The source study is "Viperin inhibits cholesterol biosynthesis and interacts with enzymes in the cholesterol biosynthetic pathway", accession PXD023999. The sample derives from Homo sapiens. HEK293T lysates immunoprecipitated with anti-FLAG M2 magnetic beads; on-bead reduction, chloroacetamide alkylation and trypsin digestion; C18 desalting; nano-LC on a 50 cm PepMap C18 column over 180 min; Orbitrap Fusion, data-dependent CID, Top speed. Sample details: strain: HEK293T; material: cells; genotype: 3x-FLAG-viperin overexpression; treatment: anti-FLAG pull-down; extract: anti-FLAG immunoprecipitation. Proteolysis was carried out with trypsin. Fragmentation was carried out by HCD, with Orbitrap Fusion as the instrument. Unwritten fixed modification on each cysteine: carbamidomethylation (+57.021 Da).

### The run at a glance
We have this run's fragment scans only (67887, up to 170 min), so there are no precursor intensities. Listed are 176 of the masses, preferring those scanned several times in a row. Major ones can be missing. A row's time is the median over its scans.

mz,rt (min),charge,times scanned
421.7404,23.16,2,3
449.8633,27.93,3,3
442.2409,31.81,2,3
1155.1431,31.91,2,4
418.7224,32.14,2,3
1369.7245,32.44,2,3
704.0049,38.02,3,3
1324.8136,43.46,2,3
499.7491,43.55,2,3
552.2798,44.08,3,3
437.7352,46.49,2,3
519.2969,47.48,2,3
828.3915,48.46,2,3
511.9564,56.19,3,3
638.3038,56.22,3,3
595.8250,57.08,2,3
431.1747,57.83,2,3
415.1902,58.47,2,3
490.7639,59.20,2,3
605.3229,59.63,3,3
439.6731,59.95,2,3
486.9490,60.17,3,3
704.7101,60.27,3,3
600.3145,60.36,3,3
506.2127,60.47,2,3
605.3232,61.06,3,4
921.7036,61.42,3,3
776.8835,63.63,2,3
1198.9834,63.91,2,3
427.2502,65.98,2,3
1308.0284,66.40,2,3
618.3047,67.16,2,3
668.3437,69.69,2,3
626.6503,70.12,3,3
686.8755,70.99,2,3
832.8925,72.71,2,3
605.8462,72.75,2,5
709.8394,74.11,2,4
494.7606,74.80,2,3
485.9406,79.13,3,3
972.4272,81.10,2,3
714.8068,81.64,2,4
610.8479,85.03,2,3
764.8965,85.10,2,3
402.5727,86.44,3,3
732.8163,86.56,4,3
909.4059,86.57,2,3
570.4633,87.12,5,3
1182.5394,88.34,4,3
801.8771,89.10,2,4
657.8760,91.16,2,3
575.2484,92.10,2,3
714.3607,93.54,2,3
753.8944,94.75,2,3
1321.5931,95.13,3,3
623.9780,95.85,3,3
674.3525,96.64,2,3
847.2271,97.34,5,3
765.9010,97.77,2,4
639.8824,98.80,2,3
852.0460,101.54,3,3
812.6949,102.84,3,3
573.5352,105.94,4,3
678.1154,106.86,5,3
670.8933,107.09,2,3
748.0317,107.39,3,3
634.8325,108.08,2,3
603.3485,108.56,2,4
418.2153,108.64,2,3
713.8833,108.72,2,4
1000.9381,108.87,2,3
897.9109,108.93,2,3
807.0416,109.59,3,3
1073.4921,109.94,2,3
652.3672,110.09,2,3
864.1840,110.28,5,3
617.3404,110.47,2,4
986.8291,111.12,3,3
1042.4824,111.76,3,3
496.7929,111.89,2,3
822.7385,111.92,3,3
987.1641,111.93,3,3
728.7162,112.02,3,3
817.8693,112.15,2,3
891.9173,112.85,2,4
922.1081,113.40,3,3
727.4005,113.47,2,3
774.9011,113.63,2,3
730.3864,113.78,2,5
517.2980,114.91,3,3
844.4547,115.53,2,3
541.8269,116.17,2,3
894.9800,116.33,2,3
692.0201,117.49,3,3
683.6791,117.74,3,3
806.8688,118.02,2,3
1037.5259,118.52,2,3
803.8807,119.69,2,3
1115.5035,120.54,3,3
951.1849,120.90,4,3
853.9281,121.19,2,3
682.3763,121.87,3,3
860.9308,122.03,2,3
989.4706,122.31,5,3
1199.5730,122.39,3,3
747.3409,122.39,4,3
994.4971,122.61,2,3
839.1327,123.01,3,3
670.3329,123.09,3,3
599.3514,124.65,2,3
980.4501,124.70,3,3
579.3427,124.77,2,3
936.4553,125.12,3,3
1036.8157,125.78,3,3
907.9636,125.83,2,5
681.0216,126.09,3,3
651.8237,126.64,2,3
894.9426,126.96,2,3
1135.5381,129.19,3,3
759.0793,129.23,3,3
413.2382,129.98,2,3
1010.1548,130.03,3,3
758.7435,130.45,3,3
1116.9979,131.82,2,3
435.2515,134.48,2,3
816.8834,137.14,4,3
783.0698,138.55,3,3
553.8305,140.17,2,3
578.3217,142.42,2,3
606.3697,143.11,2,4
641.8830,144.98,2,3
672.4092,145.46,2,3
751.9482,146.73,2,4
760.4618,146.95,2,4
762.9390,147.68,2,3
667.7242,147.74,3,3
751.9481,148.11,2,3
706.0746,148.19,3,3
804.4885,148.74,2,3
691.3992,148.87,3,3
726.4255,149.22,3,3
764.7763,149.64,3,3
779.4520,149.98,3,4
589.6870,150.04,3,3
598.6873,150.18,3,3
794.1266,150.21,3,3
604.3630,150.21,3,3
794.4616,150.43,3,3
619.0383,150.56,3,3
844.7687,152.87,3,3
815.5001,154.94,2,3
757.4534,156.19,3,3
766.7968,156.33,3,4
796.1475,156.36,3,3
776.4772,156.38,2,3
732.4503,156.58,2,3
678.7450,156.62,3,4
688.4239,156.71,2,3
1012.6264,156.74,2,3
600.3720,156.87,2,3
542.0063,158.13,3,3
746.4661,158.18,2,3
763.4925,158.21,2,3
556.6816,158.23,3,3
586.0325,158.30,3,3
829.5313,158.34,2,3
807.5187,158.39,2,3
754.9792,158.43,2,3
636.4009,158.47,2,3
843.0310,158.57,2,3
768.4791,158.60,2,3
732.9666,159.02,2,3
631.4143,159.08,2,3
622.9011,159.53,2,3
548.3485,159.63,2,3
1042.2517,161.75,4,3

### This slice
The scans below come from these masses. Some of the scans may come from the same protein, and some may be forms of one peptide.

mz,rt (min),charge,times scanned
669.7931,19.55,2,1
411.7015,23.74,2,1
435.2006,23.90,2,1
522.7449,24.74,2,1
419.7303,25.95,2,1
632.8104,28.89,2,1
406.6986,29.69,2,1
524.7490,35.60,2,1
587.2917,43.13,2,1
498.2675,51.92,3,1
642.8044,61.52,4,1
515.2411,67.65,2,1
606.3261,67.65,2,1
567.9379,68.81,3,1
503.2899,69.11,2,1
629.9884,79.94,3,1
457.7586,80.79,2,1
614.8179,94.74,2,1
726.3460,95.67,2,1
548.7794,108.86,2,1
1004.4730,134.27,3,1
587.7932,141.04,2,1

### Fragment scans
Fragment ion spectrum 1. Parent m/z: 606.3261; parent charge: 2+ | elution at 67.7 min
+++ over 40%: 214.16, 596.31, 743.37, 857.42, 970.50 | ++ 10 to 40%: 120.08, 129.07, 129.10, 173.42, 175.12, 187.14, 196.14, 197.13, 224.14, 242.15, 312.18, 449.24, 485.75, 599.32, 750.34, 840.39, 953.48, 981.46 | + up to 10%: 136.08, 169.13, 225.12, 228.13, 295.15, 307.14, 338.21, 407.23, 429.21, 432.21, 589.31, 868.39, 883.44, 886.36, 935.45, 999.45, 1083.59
Marked peaks:
mz,ion
175.12,y1+ +R
312.18,y2+ +H
449.24,y3+ +H
596.31,y4+ +F
743.37,y5+ +F
857.42,y6+ +N
429.21,y6++
970.50,y7+ +L
485.75,y7++
1083.59,y8+ +I
242.15,b2+ +QI
295.15,y2-NH3+
432.21,y3-NH3+
840.39,y6-NH3+
953.48,y7-NH3+
224.14,b2-H2O+
225.12,b2-NH3+
338.21,b3-NH3+
599.32,b5-NH3+
883.44,b7-NH3+
214.16,a2+
228.13,int(LN)
120.08,immonium F
Proposed sequence: QILNFFHHR, 99%
Source protein: RAB7A-interacting MON1-CCZ1 complex subunit 1 (RIMOC1, A6NDU8)

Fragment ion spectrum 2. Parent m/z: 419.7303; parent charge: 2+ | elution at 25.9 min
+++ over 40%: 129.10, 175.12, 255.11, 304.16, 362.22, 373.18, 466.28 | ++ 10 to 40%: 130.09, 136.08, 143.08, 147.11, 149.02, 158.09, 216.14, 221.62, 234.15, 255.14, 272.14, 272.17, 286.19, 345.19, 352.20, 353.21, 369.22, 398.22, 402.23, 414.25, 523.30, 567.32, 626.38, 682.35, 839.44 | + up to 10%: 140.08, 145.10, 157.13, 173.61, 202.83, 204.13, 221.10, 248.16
Marked peaks:
mz,ion
175.12,y1+ +R
272.17,y2+ +P
369.22,y3+ +P
466.28,y4+ +P
567.32,y5+ +T
362.22,y6++ +R
272.14,b2+ +DR
373.18,b3+ +T
158.09,y1-NH3+
255.14,y2-NH3+
352.20,y3-NH3+
353.21,y6-H2O++
255.11,b2-NH3+
345.19,a3+
Proposed sequence: DRTPPPR, 99%
Source protein: Small ribosomal subunit protein eS26 (RPS26, P62854) (or a close relative)

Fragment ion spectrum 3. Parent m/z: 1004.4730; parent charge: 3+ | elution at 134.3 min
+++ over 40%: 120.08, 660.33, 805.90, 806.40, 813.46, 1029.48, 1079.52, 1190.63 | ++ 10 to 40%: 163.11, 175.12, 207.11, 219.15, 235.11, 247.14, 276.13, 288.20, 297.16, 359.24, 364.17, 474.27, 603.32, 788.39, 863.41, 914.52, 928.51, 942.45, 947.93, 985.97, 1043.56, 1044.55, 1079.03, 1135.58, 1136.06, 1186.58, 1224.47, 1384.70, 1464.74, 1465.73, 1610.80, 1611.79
Marked peaks:
mz,ion
175.12,y1+ +R
603.32,y4+ +WIE
813.46,y6+ +PI
914.52,y7+ +T
1043.56,y8+ +E
1190.63,y9+ +F
1384.70,y11+ +GH
1610.80,y13+ +PE
805.90,y13++
863.41,y14++ +D
942.45,y16++ +SA
985.97,y17++ +S
1029.48,y18++ +S
1079.03,y19++ +V
1135.58,y20++ +L
235.11,b2+ +FS
364.17,b3-H2O+
207.11,a2+
120.08,immonium F
806.40,y13++ iso1
1079.52,y19++ iso1
1611.79,y13+ iso1
Proposed sequence: FSFSGN(deam)TLVSSSADPEGHFETPIWIER, 50%; else something unlisted, 50%
Source protein: Neutral alpha-glucosidase AB (GANAB, Q14697), if the peptide is right

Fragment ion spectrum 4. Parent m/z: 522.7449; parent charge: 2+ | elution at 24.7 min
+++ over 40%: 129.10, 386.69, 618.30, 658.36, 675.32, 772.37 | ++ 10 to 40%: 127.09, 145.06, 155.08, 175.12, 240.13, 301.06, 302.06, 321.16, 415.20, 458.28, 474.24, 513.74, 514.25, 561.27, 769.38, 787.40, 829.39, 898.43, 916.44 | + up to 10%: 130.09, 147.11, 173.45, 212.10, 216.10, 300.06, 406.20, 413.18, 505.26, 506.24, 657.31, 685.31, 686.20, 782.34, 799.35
Marked peaks:
mz,ion
175.12,y1+ +R
474.24,y6+
561.27,y7+ +S
618.30,y8+ +G
675.32,y9+ +G
772.37,y10+ +P
386.69,y10++
829.39,y11+ +G
415.20,y11++
145.06,b2+ +SG
216.10,b3+ +A
657.31,y9-H2O+
406.20,y11-H2O++
513.74,precursor-H2O++
127.09,int(GP-CO)
155.08,int(GP)
212.10,int(GPG)
413.18,int(PGGSGG)
Proposed sequence: SGAGPGGSGGGGAR, 99%
Source protein: Translation initiation factor eIF2B subunit epsilon (EIF2B5, Q13144)
Likely interfering peptide: KEEPSNNVK (2+), giving y1+ 147.11, y6+ 658.36, b6+ 685.31, y7+ 787.40, b8+ 898.43, y8+ 916.44

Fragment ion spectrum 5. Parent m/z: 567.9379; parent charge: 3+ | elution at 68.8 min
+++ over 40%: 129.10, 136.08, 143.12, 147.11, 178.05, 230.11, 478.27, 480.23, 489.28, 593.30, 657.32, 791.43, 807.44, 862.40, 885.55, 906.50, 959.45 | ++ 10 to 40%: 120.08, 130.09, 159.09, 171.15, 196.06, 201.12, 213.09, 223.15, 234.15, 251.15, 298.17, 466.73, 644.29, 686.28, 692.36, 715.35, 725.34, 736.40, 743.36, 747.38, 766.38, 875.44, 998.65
Marked peaks:
mz,ion
147.11,y1+ +K
489.28,y4+ +GWV
747.38,y6+ +EE
862.40,y7+ +D
959.45,y8+ +P
480.23,y8++
644.29,b6+
743.36,b7+ +V
129.10,y1-H2O+
130.09,y1-NH3+
725.34,b7-H2O+
159.09,immonium W
Proposed sequence: AKEEEGVPDEEGWVK, 90%
Source protein: Ribosomal RNA-processing protein 7 homolog A (RRP7A, Q9Y3A4) (or a close relative)

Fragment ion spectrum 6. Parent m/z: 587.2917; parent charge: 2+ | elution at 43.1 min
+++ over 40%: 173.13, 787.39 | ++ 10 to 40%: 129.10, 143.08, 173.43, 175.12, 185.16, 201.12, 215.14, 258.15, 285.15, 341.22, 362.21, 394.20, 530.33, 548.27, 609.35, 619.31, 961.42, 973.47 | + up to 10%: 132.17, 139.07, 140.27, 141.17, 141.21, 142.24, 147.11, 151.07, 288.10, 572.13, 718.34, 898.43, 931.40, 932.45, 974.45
Marked peaks:
mz,ion
147.11,y1+ +K
362.21,y4+ +GSA
548.27,y6+ +GE
619.31,y7+ +A
787.39,y9+ +PA
394.20,y9++
973.47,y11+ +GE
201.12,b2+ +SL
258.15,b3+ +G
129.10,y1-H2O+
898.43,y10-H2O+
173.13,a2+
143.08,int(AA)
Proposed sequence: SLGEPAAGEGSAK, 99%
Source protein: Ribonuclease P protein subunit p25 (RPP25, Q9BUL9)

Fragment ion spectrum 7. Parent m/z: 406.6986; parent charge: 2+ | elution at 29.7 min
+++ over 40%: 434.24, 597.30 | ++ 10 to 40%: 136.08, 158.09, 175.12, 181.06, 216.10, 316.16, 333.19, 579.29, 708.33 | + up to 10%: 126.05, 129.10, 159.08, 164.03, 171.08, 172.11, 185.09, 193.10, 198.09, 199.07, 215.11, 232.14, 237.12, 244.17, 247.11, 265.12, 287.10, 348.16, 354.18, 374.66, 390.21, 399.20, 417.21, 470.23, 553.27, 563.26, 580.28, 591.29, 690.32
Marked peaks:
mz,ion
175.12,y1+ +R
232.14,y2+ +G
333.19,y3+ +T
434.24,y4+ +T
597.30,y5+ +Y
216.10,b2+ +SQ
158.09,y1-NH3+
215.11,y2-NH3+
316.16,y3-NH3+
417.21,y4-NH3+
579.29,y5-H2O+
580.28,y5-NH3+
708.33,y6-NH3+
354.18,y6-H2O++
198.09,b2-H2O+
199.07,b2-NH3+
159.08,int(TG)
237.12,int(YT-CO)
247.11,int(YT-H2O)
265.12,int(YT)
136.08,immonium Y
Proposed sequence: SQYTTGR, 99%
Source protein: DNA replication licensing factor MCM7 (MCM7, P33993)

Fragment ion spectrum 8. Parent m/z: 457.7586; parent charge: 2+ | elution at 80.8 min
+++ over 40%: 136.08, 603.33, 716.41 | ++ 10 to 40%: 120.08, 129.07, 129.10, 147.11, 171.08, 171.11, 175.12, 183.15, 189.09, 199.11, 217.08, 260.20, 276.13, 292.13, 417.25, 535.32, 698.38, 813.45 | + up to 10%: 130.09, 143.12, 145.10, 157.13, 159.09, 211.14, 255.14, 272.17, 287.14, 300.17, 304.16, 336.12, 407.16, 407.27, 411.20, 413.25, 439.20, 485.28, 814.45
Marked peaks:
mz,ion
175.12,y1+ +R
304.16,y2+ +E
417.25,y3+ +I
603.33,y4+ +W
716.41,y5+ +I
813.45,y6+ +P
199.11,b2+ +TP
287.14,y2-NH3+
171.11,a2+
183.15,int(PI-CO)
211.14,int(PI)
272.17,int(IW-CO)
300.17,int(IW)
159.09,immonium W
Proposed sequence: TPIWIER, 99%
Source protein: Neutral alpha-glucosidase AB (GANAB, Q14697)

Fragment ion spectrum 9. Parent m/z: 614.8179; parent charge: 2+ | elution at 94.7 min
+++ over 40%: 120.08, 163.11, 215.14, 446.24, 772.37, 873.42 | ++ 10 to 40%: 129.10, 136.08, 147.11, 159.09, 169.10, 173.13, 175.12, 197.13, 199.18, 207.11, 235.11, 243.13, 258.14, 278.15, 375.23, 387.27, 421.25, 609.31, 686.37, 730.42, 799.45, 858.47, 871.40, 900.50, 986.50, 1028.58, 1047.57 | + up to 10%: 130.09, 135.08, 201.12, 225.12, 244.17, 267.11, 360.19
Marked peaks:
mz,ion
147.11,y1+ +K
278.15,y2+ +M
446.24,y4+ +PA
609.31,y5+ +Y
772.37,y6+ +Y
873.42,y7+ +T
986.50,y8+ +I
243.13,b2+ +EI
129.10,y1-H2O+
130.09,y1-NH3+
225.12,b2-H2O+
215.14,a2+
169.10,int(PA)
136.08,immonium Y
Proposed sequence: EIITYYPAMK, 99%
Source protein: Prostaglandin E synthase 2 (PTGES2, Q9H7Z7)

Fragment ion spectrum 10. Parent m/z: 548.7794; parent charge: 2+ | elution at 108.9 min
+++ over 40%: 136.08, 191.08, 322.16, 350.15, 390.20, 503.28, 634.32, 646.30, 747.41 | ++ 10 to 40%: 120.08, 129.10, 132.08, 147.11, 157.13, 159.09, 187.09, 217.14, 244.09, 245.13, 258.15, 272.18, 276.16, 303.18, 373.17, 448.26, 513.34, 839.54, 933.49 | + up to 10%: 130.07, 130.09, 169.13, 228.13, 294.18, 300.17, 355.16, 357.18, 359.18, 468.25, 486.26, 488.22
Marked peaks:
mz,ion
147.11,y1+ +K
276.16,y2+ +E
390.20,y3+ +N
503.28,y4+ +L
634.32,y5+ +M
747.41,y6+ +L
933.49,y7+ +W
350.15,b2+ +YW
129.10,y1-H2O+
130.09,y1-NH3+
258.15,y2-H2O+
373.17,y3-NH3+
486.26,y4-NH3+
322.16,a2+
217.14,int(LM-CO)
228.13,int(LN)
244.09,int(NE)
245.13,int(LM)
272.18,int(WL-CO)
300.17,int(WL)
357.18,int(LNE)
359.18,int(MLN)
488.22,int(MLNE)
136.08,immonium Y
159.09,immonium W
Proposed sequence: YWLMLNEK, 99%
Source protein: Prostaglandin E synthase 2 (PTGES2, Q9H7Z7)

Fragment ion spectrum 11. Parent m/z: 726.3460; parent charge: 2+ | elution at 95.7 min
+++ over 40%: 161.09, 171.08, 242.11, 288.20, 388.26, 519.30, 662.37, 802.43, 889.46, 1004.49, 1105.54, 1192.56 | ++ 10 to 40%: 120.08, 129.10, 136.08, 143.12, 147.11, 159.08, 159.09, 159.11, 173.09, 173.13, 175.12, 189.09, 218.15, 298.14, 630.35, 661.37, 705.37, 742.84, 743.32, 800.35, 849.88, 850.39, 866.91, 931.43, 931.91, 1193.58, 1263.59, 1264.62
Marked peaks:
mz,ion
147.11,y1+ +K
218.15,y2+ +A
388.26,y4+ +GL
519.30,y5+ +M
705.37,y6+ +W
802.43,y7+ +P
889.46,y8+ +S
1004.49,y9+ +D
1105.54,y10+ +T
1192.56,y11+ +S
1263.59,y12+ +A
189.09,b2+ +TS
129.10,y1-H2O+
171.08,b2-H2O+
242.11,b3-H2O+
161.09,a2+
159.08,int(SA)
159.09,immonium W
Proposed sequence: TSASTDSPWMGLAK, 99%
Source protein: Zinc finger FYVE domain-containing protein 1 (ZFYVE1, Q9HBF4)

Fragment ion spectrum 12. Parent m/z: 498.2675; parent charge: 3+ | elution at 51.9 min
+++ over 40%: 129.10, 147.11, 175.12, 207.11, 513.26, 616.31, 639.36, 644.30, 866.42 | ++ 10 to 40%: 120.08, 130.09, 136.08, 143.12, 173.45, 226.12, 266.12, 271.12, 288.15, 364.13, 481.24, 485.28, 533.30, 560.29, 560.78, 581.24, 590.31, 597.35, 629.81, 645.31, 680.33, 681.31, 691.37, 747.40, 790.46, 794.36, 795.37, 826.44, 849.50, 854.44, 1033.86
Marked peaks:
mz,ion
147.11,y1+ +K
639.36,y5+
849.50,y7+ +PI
288.15,b2+ +MR
513.26,b4+ +PQ
644.30,b5+ +M
854.44,b7+ +PI
560.29,b9++ +HQ
129.10,y1-H2O+
130.09,y1-NH3+
485.28,y4-NH3+
271.12,b2-NH3+
616.31,a5+
826.44,a7+
Proposed sequence: MRPQMPIHQNLK, 99%
Source protein: Phosphatidylinositol-3-phosphate phosphatase MTMR1 (MTMR1, Q13613)

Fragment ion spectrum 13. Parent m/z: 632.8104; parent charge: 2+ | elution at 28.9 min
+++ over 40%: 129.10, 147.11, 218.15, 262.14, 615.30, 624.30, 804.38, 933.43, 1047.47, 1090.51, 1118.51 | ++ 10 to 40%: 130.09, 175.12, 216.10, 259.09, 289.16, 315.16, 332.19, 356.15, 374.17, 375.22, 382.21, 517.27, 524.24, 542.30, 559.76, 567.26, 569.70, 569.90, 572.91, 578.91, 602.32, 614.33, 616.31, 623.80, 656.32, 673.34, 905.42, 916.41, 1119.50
Marked peaks:
mz,ion
147.11,y1+ +K
218.15,y2+ +A
332.19,y3+ +N
542.30,b4+
673.34,b5+ +M
804.38,b6+ +M
933.43,b7+ +E
1047.47,b8+ +N
524.24,b8++
1118.51,b9+ +A
559.76,b9++
129.10,y1-H2O+
130.09,y1-NH3+
315.16,y3-NH3+
1119.50,y9-NH3+
656.32,b5-NH3+
905.42,a7+
1090.51,a9+
623.80,precursor-H2O++
624.30,precursor-NH3++
Proposed sequence: KRQEMMENAK, 99%
Source protein: Pre-mRNA-splicing factor CWC25 homolog (CWC25, Q9NXE8)

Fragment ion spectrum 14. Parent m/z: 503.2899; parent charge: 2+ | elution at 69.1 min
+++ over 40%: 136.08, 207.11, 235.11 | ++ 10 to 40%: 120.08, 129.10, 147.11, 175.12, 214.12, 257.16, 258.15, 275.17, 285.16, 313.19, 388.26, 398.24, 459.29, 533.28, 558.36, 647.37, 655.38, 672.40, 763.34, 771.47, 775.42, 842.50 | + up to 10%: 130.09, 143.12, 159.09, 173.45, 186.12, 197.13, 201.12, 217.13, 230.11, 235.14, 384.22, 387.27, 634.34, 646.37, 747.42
Marked peaks:
mz,ion
147.11,y1+ +K
275.17,y2+ +Q
388.26,y3+ +L
459.29,y4+ +A
558.36,y5+ +V
672.40,y6+ +N
771.47,y7+ +V
842.50,y8+ +A
235.11,b2+ +YA
129.10,y1-H2O+
130.09,y1-NH3+
257.16,y2-H2O+
258.15,y2-NH3+
655.38,y6-NH3+
207.11,a2+
186.12,int(VN-CO)
214.12,int(VN)
285.16,int(AVN)
313.19,int(VNV)
384.22,int(AVNV)
398.24,int(NVAL)
136.08,immonium Y
Proposed sequence: YAVNVALQK, 99%
Source protein: Fanconi anemia group I protein (FANCI, Q9NVI1)

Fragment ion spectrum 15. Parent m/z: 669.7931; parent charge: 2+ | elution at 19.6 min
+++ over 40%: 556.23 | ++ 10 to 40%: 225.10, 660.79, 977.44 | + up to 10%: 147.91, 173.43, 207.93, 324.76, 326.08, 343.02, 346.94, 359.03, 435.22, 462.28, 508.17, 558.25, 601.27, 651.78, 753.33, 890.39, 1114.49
Marked peaks:
mz,ion
435.22,y5+
753.33,y9+
890.39,y10+ +H
977.44,y11+ +S
1114.49,y12+ +H
601.27,y13++ +S
225.10,b2+ +HS
660.79,precursor-H2O++
Proposed sequence: HSHSHSGSSSGGSK, 90%
Source protein: Cyclin-T2 (CCNT2, O60583)

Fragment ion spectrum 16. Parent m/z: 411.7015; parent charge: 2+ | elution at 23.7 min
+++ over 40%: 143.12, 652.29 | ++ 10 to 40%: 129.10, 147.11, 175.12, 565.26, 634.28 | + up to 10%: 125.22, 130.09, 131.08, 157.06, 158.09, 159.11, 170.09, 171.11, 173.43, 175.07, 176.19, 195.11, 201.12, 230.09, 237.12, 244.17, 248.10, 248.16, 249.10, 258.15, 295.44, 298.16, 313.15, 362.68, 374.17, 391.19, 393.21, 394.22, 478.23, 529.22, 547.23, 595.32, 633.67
Marked peaks:
mz,ion
175.12,y1+ +R
391.19,y3+ +SE
478.23,y4+ +S
565.26,y5+ +S
652.29,y6+ +S
171.11,b2+ +AV
258.15,b3+ +S
158.09,y1-NH3+
374.17,y3-NH3+
634.28,y6-H2O+
143.12,a2+
157.06,int(SS-H2O)
175.07,int(SS)
Proposed sequence: AVSSSSER, 99%
Source protein: Phosphatidylinositol-3-phosphate phosphatase MTMR1 (MTMR1, Q13613)

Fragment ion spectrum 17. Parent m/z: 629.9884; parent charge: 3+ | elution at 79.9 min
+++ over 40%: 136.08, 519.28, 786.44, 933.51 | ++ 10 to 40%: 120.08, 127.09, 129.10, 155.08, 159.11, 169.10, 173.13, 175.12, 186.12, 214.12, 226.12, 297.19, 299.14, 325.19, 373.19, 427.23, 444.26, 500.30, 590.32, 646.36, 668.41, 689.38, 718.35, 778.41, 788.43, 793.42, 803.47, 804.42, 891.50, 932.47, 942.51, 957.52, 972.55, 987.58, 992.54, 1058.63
Marked peaks:
mz,ion
689.38,y6+
804.42,y7+ +D
932.47,y8+ +Q
646.36,b5+
793.42,b6+ +F
129.10,y1-H2O+
186.12,b3-H2O++
120.08,immonium F
136.08,immonium Y
Proposed sequence: KFLQEFYQDDELGKK, 90%
Source protein: DNA replication licensing factor MCM7 (MCM7, P33993)

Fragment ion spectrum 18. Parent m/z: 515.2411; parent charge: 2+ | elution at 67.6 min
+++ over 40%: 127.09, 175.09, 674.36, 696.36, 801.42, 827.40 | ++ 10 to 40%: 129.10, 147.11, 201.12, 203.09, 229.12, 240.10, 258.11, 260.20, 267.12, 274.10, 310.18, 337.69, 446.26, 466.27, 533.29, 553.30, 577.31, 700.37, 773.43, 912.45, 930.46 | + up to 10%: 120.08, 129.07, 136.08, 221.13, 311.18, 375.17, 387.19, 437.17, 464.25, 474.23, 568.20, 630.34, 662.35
Marked peaks:
mz,ion
147.11,y1+ +K
260.20,y2+ +L
446.26,y4+ +GE
533.29,y5+ +S
696.36,y6+ +Y
827.40,y7+ +M
203.09,b2+ +AM
129.10,y1-H2O+
175.09,a2+
274.10,int(SGE)
387.19,int(SGEL)
437.17,int(YSGE)
136.08,immonium Y
Proposed sequence: AMMYSGELK, 99%
Source protein: Inosine-5'-monophosphate dehydrogenase 2 (IMPDH2, P12268)
Likely interfering peptide: VETFSGVYK (2+), giving b2+ 229.12, y2+ 310.18, y4+ 466.27, y5+ 553.30, y6+ 700.37, y7+ 801.42, y8+ 930.46

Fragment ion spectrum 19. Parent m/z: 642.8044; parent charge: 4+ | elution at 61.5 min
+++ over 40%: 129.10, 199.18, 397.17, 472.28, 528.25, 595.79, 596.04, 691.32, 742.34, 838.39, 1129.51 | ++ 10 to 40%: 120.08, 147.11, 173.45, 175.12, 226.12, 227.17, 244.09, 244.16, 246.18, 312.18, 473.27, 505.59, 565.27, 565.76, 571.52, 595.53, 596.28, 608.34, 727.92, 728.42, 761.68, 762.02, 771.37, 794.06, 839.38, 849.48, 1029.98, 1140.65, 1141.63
Marked peaks: no assignments
Proposed sequence: unknown

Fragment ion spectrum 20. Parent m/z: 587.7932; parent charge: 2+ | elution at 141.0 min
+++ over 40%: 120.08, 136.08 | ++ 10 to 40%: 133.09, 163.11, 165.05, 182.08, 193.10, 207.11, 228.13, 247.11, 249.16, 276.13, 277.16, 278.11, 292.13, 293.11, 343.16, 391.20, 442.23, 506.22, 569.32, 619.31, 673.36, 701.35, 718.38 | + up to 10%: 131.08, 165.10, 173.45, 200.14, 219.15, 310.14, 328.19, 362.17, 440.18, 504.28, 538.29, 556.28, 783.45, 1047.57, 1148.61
Marked peaks:
mz,ion
182.08,y1+ +Y
310.14,y2+ +Q
556.28,y4+ +VF
277.16,b2+ +LY
391.20,b3+ +N
504.28,b4+ +L
619.31,b5+ +D
718.38,b6+ +V
292.13,y2-H2O+
293.11,y2-NH3+
440.18,y3-NH3+
701.35,b6-NH3+
249.16,a2+
200.14,int(NL-CO)
228.13,int(NL)
276.13,int(FQ)
278.11,int(YN)
328.19,int(LDV)
343.16,int(NLD)
362.17,int(DVF)
442.23,int(NLDV)
506.22,int(YNLD)
120.08,immonium F
136.08,immonium Y
Proposed sequence: LYNLDVFQY, 99%
Source protein: Neutral alpha-glucosidase AB (GANAB, Q14697)

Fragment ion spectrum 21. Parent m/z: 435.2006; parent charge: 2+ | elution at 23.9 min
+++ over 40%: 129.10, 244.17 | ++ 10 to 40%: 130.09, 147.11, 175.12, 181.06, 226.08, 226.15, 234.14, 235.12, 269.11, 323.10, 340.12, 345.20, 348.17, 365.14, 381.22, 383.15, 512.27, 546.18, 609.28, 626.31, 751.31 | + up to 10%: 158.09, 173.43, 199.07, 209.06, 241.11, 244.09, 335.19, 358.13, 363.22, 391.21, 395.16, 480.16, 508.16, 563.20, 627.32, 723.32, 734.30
Marked peaks:
mz,ion
147.11,y1+ +K
244.17,y2+ +P
381.22,y3+ +H
512.27,y4+ +M
626.31,y5+ +N
244.09,b2+ +EN
358.13,b3+ +N
129.10,y1-H2O+
130.09,y1-NH3+
226.15,y2-H2O+
363.22,y3-H2O+
609.28,y5-NH3+
723.32,y6-NH3+
226.08,b2-H2O+
340.12,b3-H2O+
235.12,int(HP)
241.11,int(MH-CO)
269.11,int(MH)
383.15,int(NMH)
Proposed sequence: ENNMHPK, 99%
Source protein: RAB7A-interacting MON1-CCZ1 complex subunit 1 (RIMOC1, A6NDU8)

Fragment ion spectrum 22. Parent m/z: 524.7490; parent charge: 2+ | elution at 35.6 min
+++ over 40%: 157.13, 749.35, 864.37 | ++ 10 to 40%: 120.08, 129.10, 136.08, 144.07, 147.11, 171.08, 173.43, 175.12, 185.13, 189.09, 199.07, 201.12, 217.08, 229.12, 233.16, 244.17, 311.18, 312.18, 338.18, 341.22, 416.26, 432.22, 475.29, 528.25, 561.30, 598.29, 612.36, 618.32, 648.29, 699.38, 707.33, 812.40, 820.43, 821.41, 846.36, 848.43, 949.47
Marked peaks:
mz,ion
175.12,y1+ +R
432.22,y3+ +QE
648.29,y5+ +SE
749.35,y6+ +T
864.37,y7+ +D
185.13,b2+ +AL
846.36,y7-H2O+
157.13,a2+
Proposed sequence: ALDTSEQER, 99%
Source protein: E3 ubiquitin-protein ligase RFWD3 (RFWD3, Q6PCD5)

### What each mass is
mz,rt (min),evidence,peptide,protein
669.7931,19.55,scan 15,HSHSHSGSSSGGSK,CCNT2
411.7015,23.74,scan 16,AVSSSSER,MTMR1
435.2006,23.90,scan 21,ENNMHPK,RIMOC1
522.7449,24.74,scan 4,SGAGPGGSGGGGAR,EIF2B5
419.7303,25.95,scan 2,DRTPPPR,RPS26 (or a close relative)
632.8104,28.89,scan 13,KRQEMMENAK,CWC25
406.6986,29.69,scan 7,SQYTTGR,MCM7
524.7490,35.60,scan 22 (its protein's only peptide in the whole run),ALDTSEQER,RFWD3 (rests on one peptide)
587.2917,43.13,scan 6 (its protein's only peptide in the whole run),SLGEPAAGEGSAK,RPP25 (rests on one peptide)
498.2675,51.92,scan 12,MRPQMPIHQNLK,MTMR1
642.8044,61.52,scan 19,unknown,-
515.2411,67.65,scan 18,AMMYSGELK,IMPDH2
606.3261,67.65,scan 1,QILNFFHHR,RIMOC1
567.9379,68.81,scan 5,AKEEEGVPDEEGWVK,RRP7A (or a close relative)
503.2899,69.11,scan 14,YAVNVALQK,FANCI
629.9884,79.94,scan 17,KFLQEFYQDDELGKK,MCM7
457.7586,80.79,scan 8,TPIWIER,GANAB
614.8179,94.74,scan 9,EIITYYPAMK,PTGES2
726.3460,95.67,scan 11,TSASTDSPWMGLAK,ZFYVE1
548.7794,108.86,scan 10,YWLMLNEK,PTGES2
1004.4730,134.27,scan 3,FSFSGN(deam)TLVSSSADPEGHFETPIWIER (uncertain),"GANAB, if the peptide is right"
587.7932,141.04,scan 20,LYNLDVFQY,GANAB

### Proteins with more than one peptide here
- Scans 1 and 21: 2 peptides of RAB7A-interacting MON1-CCZ1 complex subunit 1 (RIMOC1, A6NDU8). These scans cover residues 112-118 and 284-292 of its 294 residues.
- Scans 7 and 17: 2 peptides of DNA replication licensing factor MCM7 (MCM7, P33993). These scans cover residues 15-29 and 401-407 of its 719 residues.
- Scans 8 and 20: 2 peptides of Neutral alpha-glucosidase AB (GANAB, Q14697). These scans cover residues 279-287 and 885-891 of its 944 residues. Scan 3 may belong here too.
- Scans 9 and 10: 2 peptides of Prostaglandin E synthase 2 (PTGES2, Q9H7Z7). These scans cover residues 184-193 and 209-216 of its 377 residues.
- Scans 12 and 16: 2 peptides of Phosphatidylinositol-3-phosphate phosphatase MTMR1 (MTMR1, Q13613). These scans cover residues 608-619 and 643-650 of its 665 residues.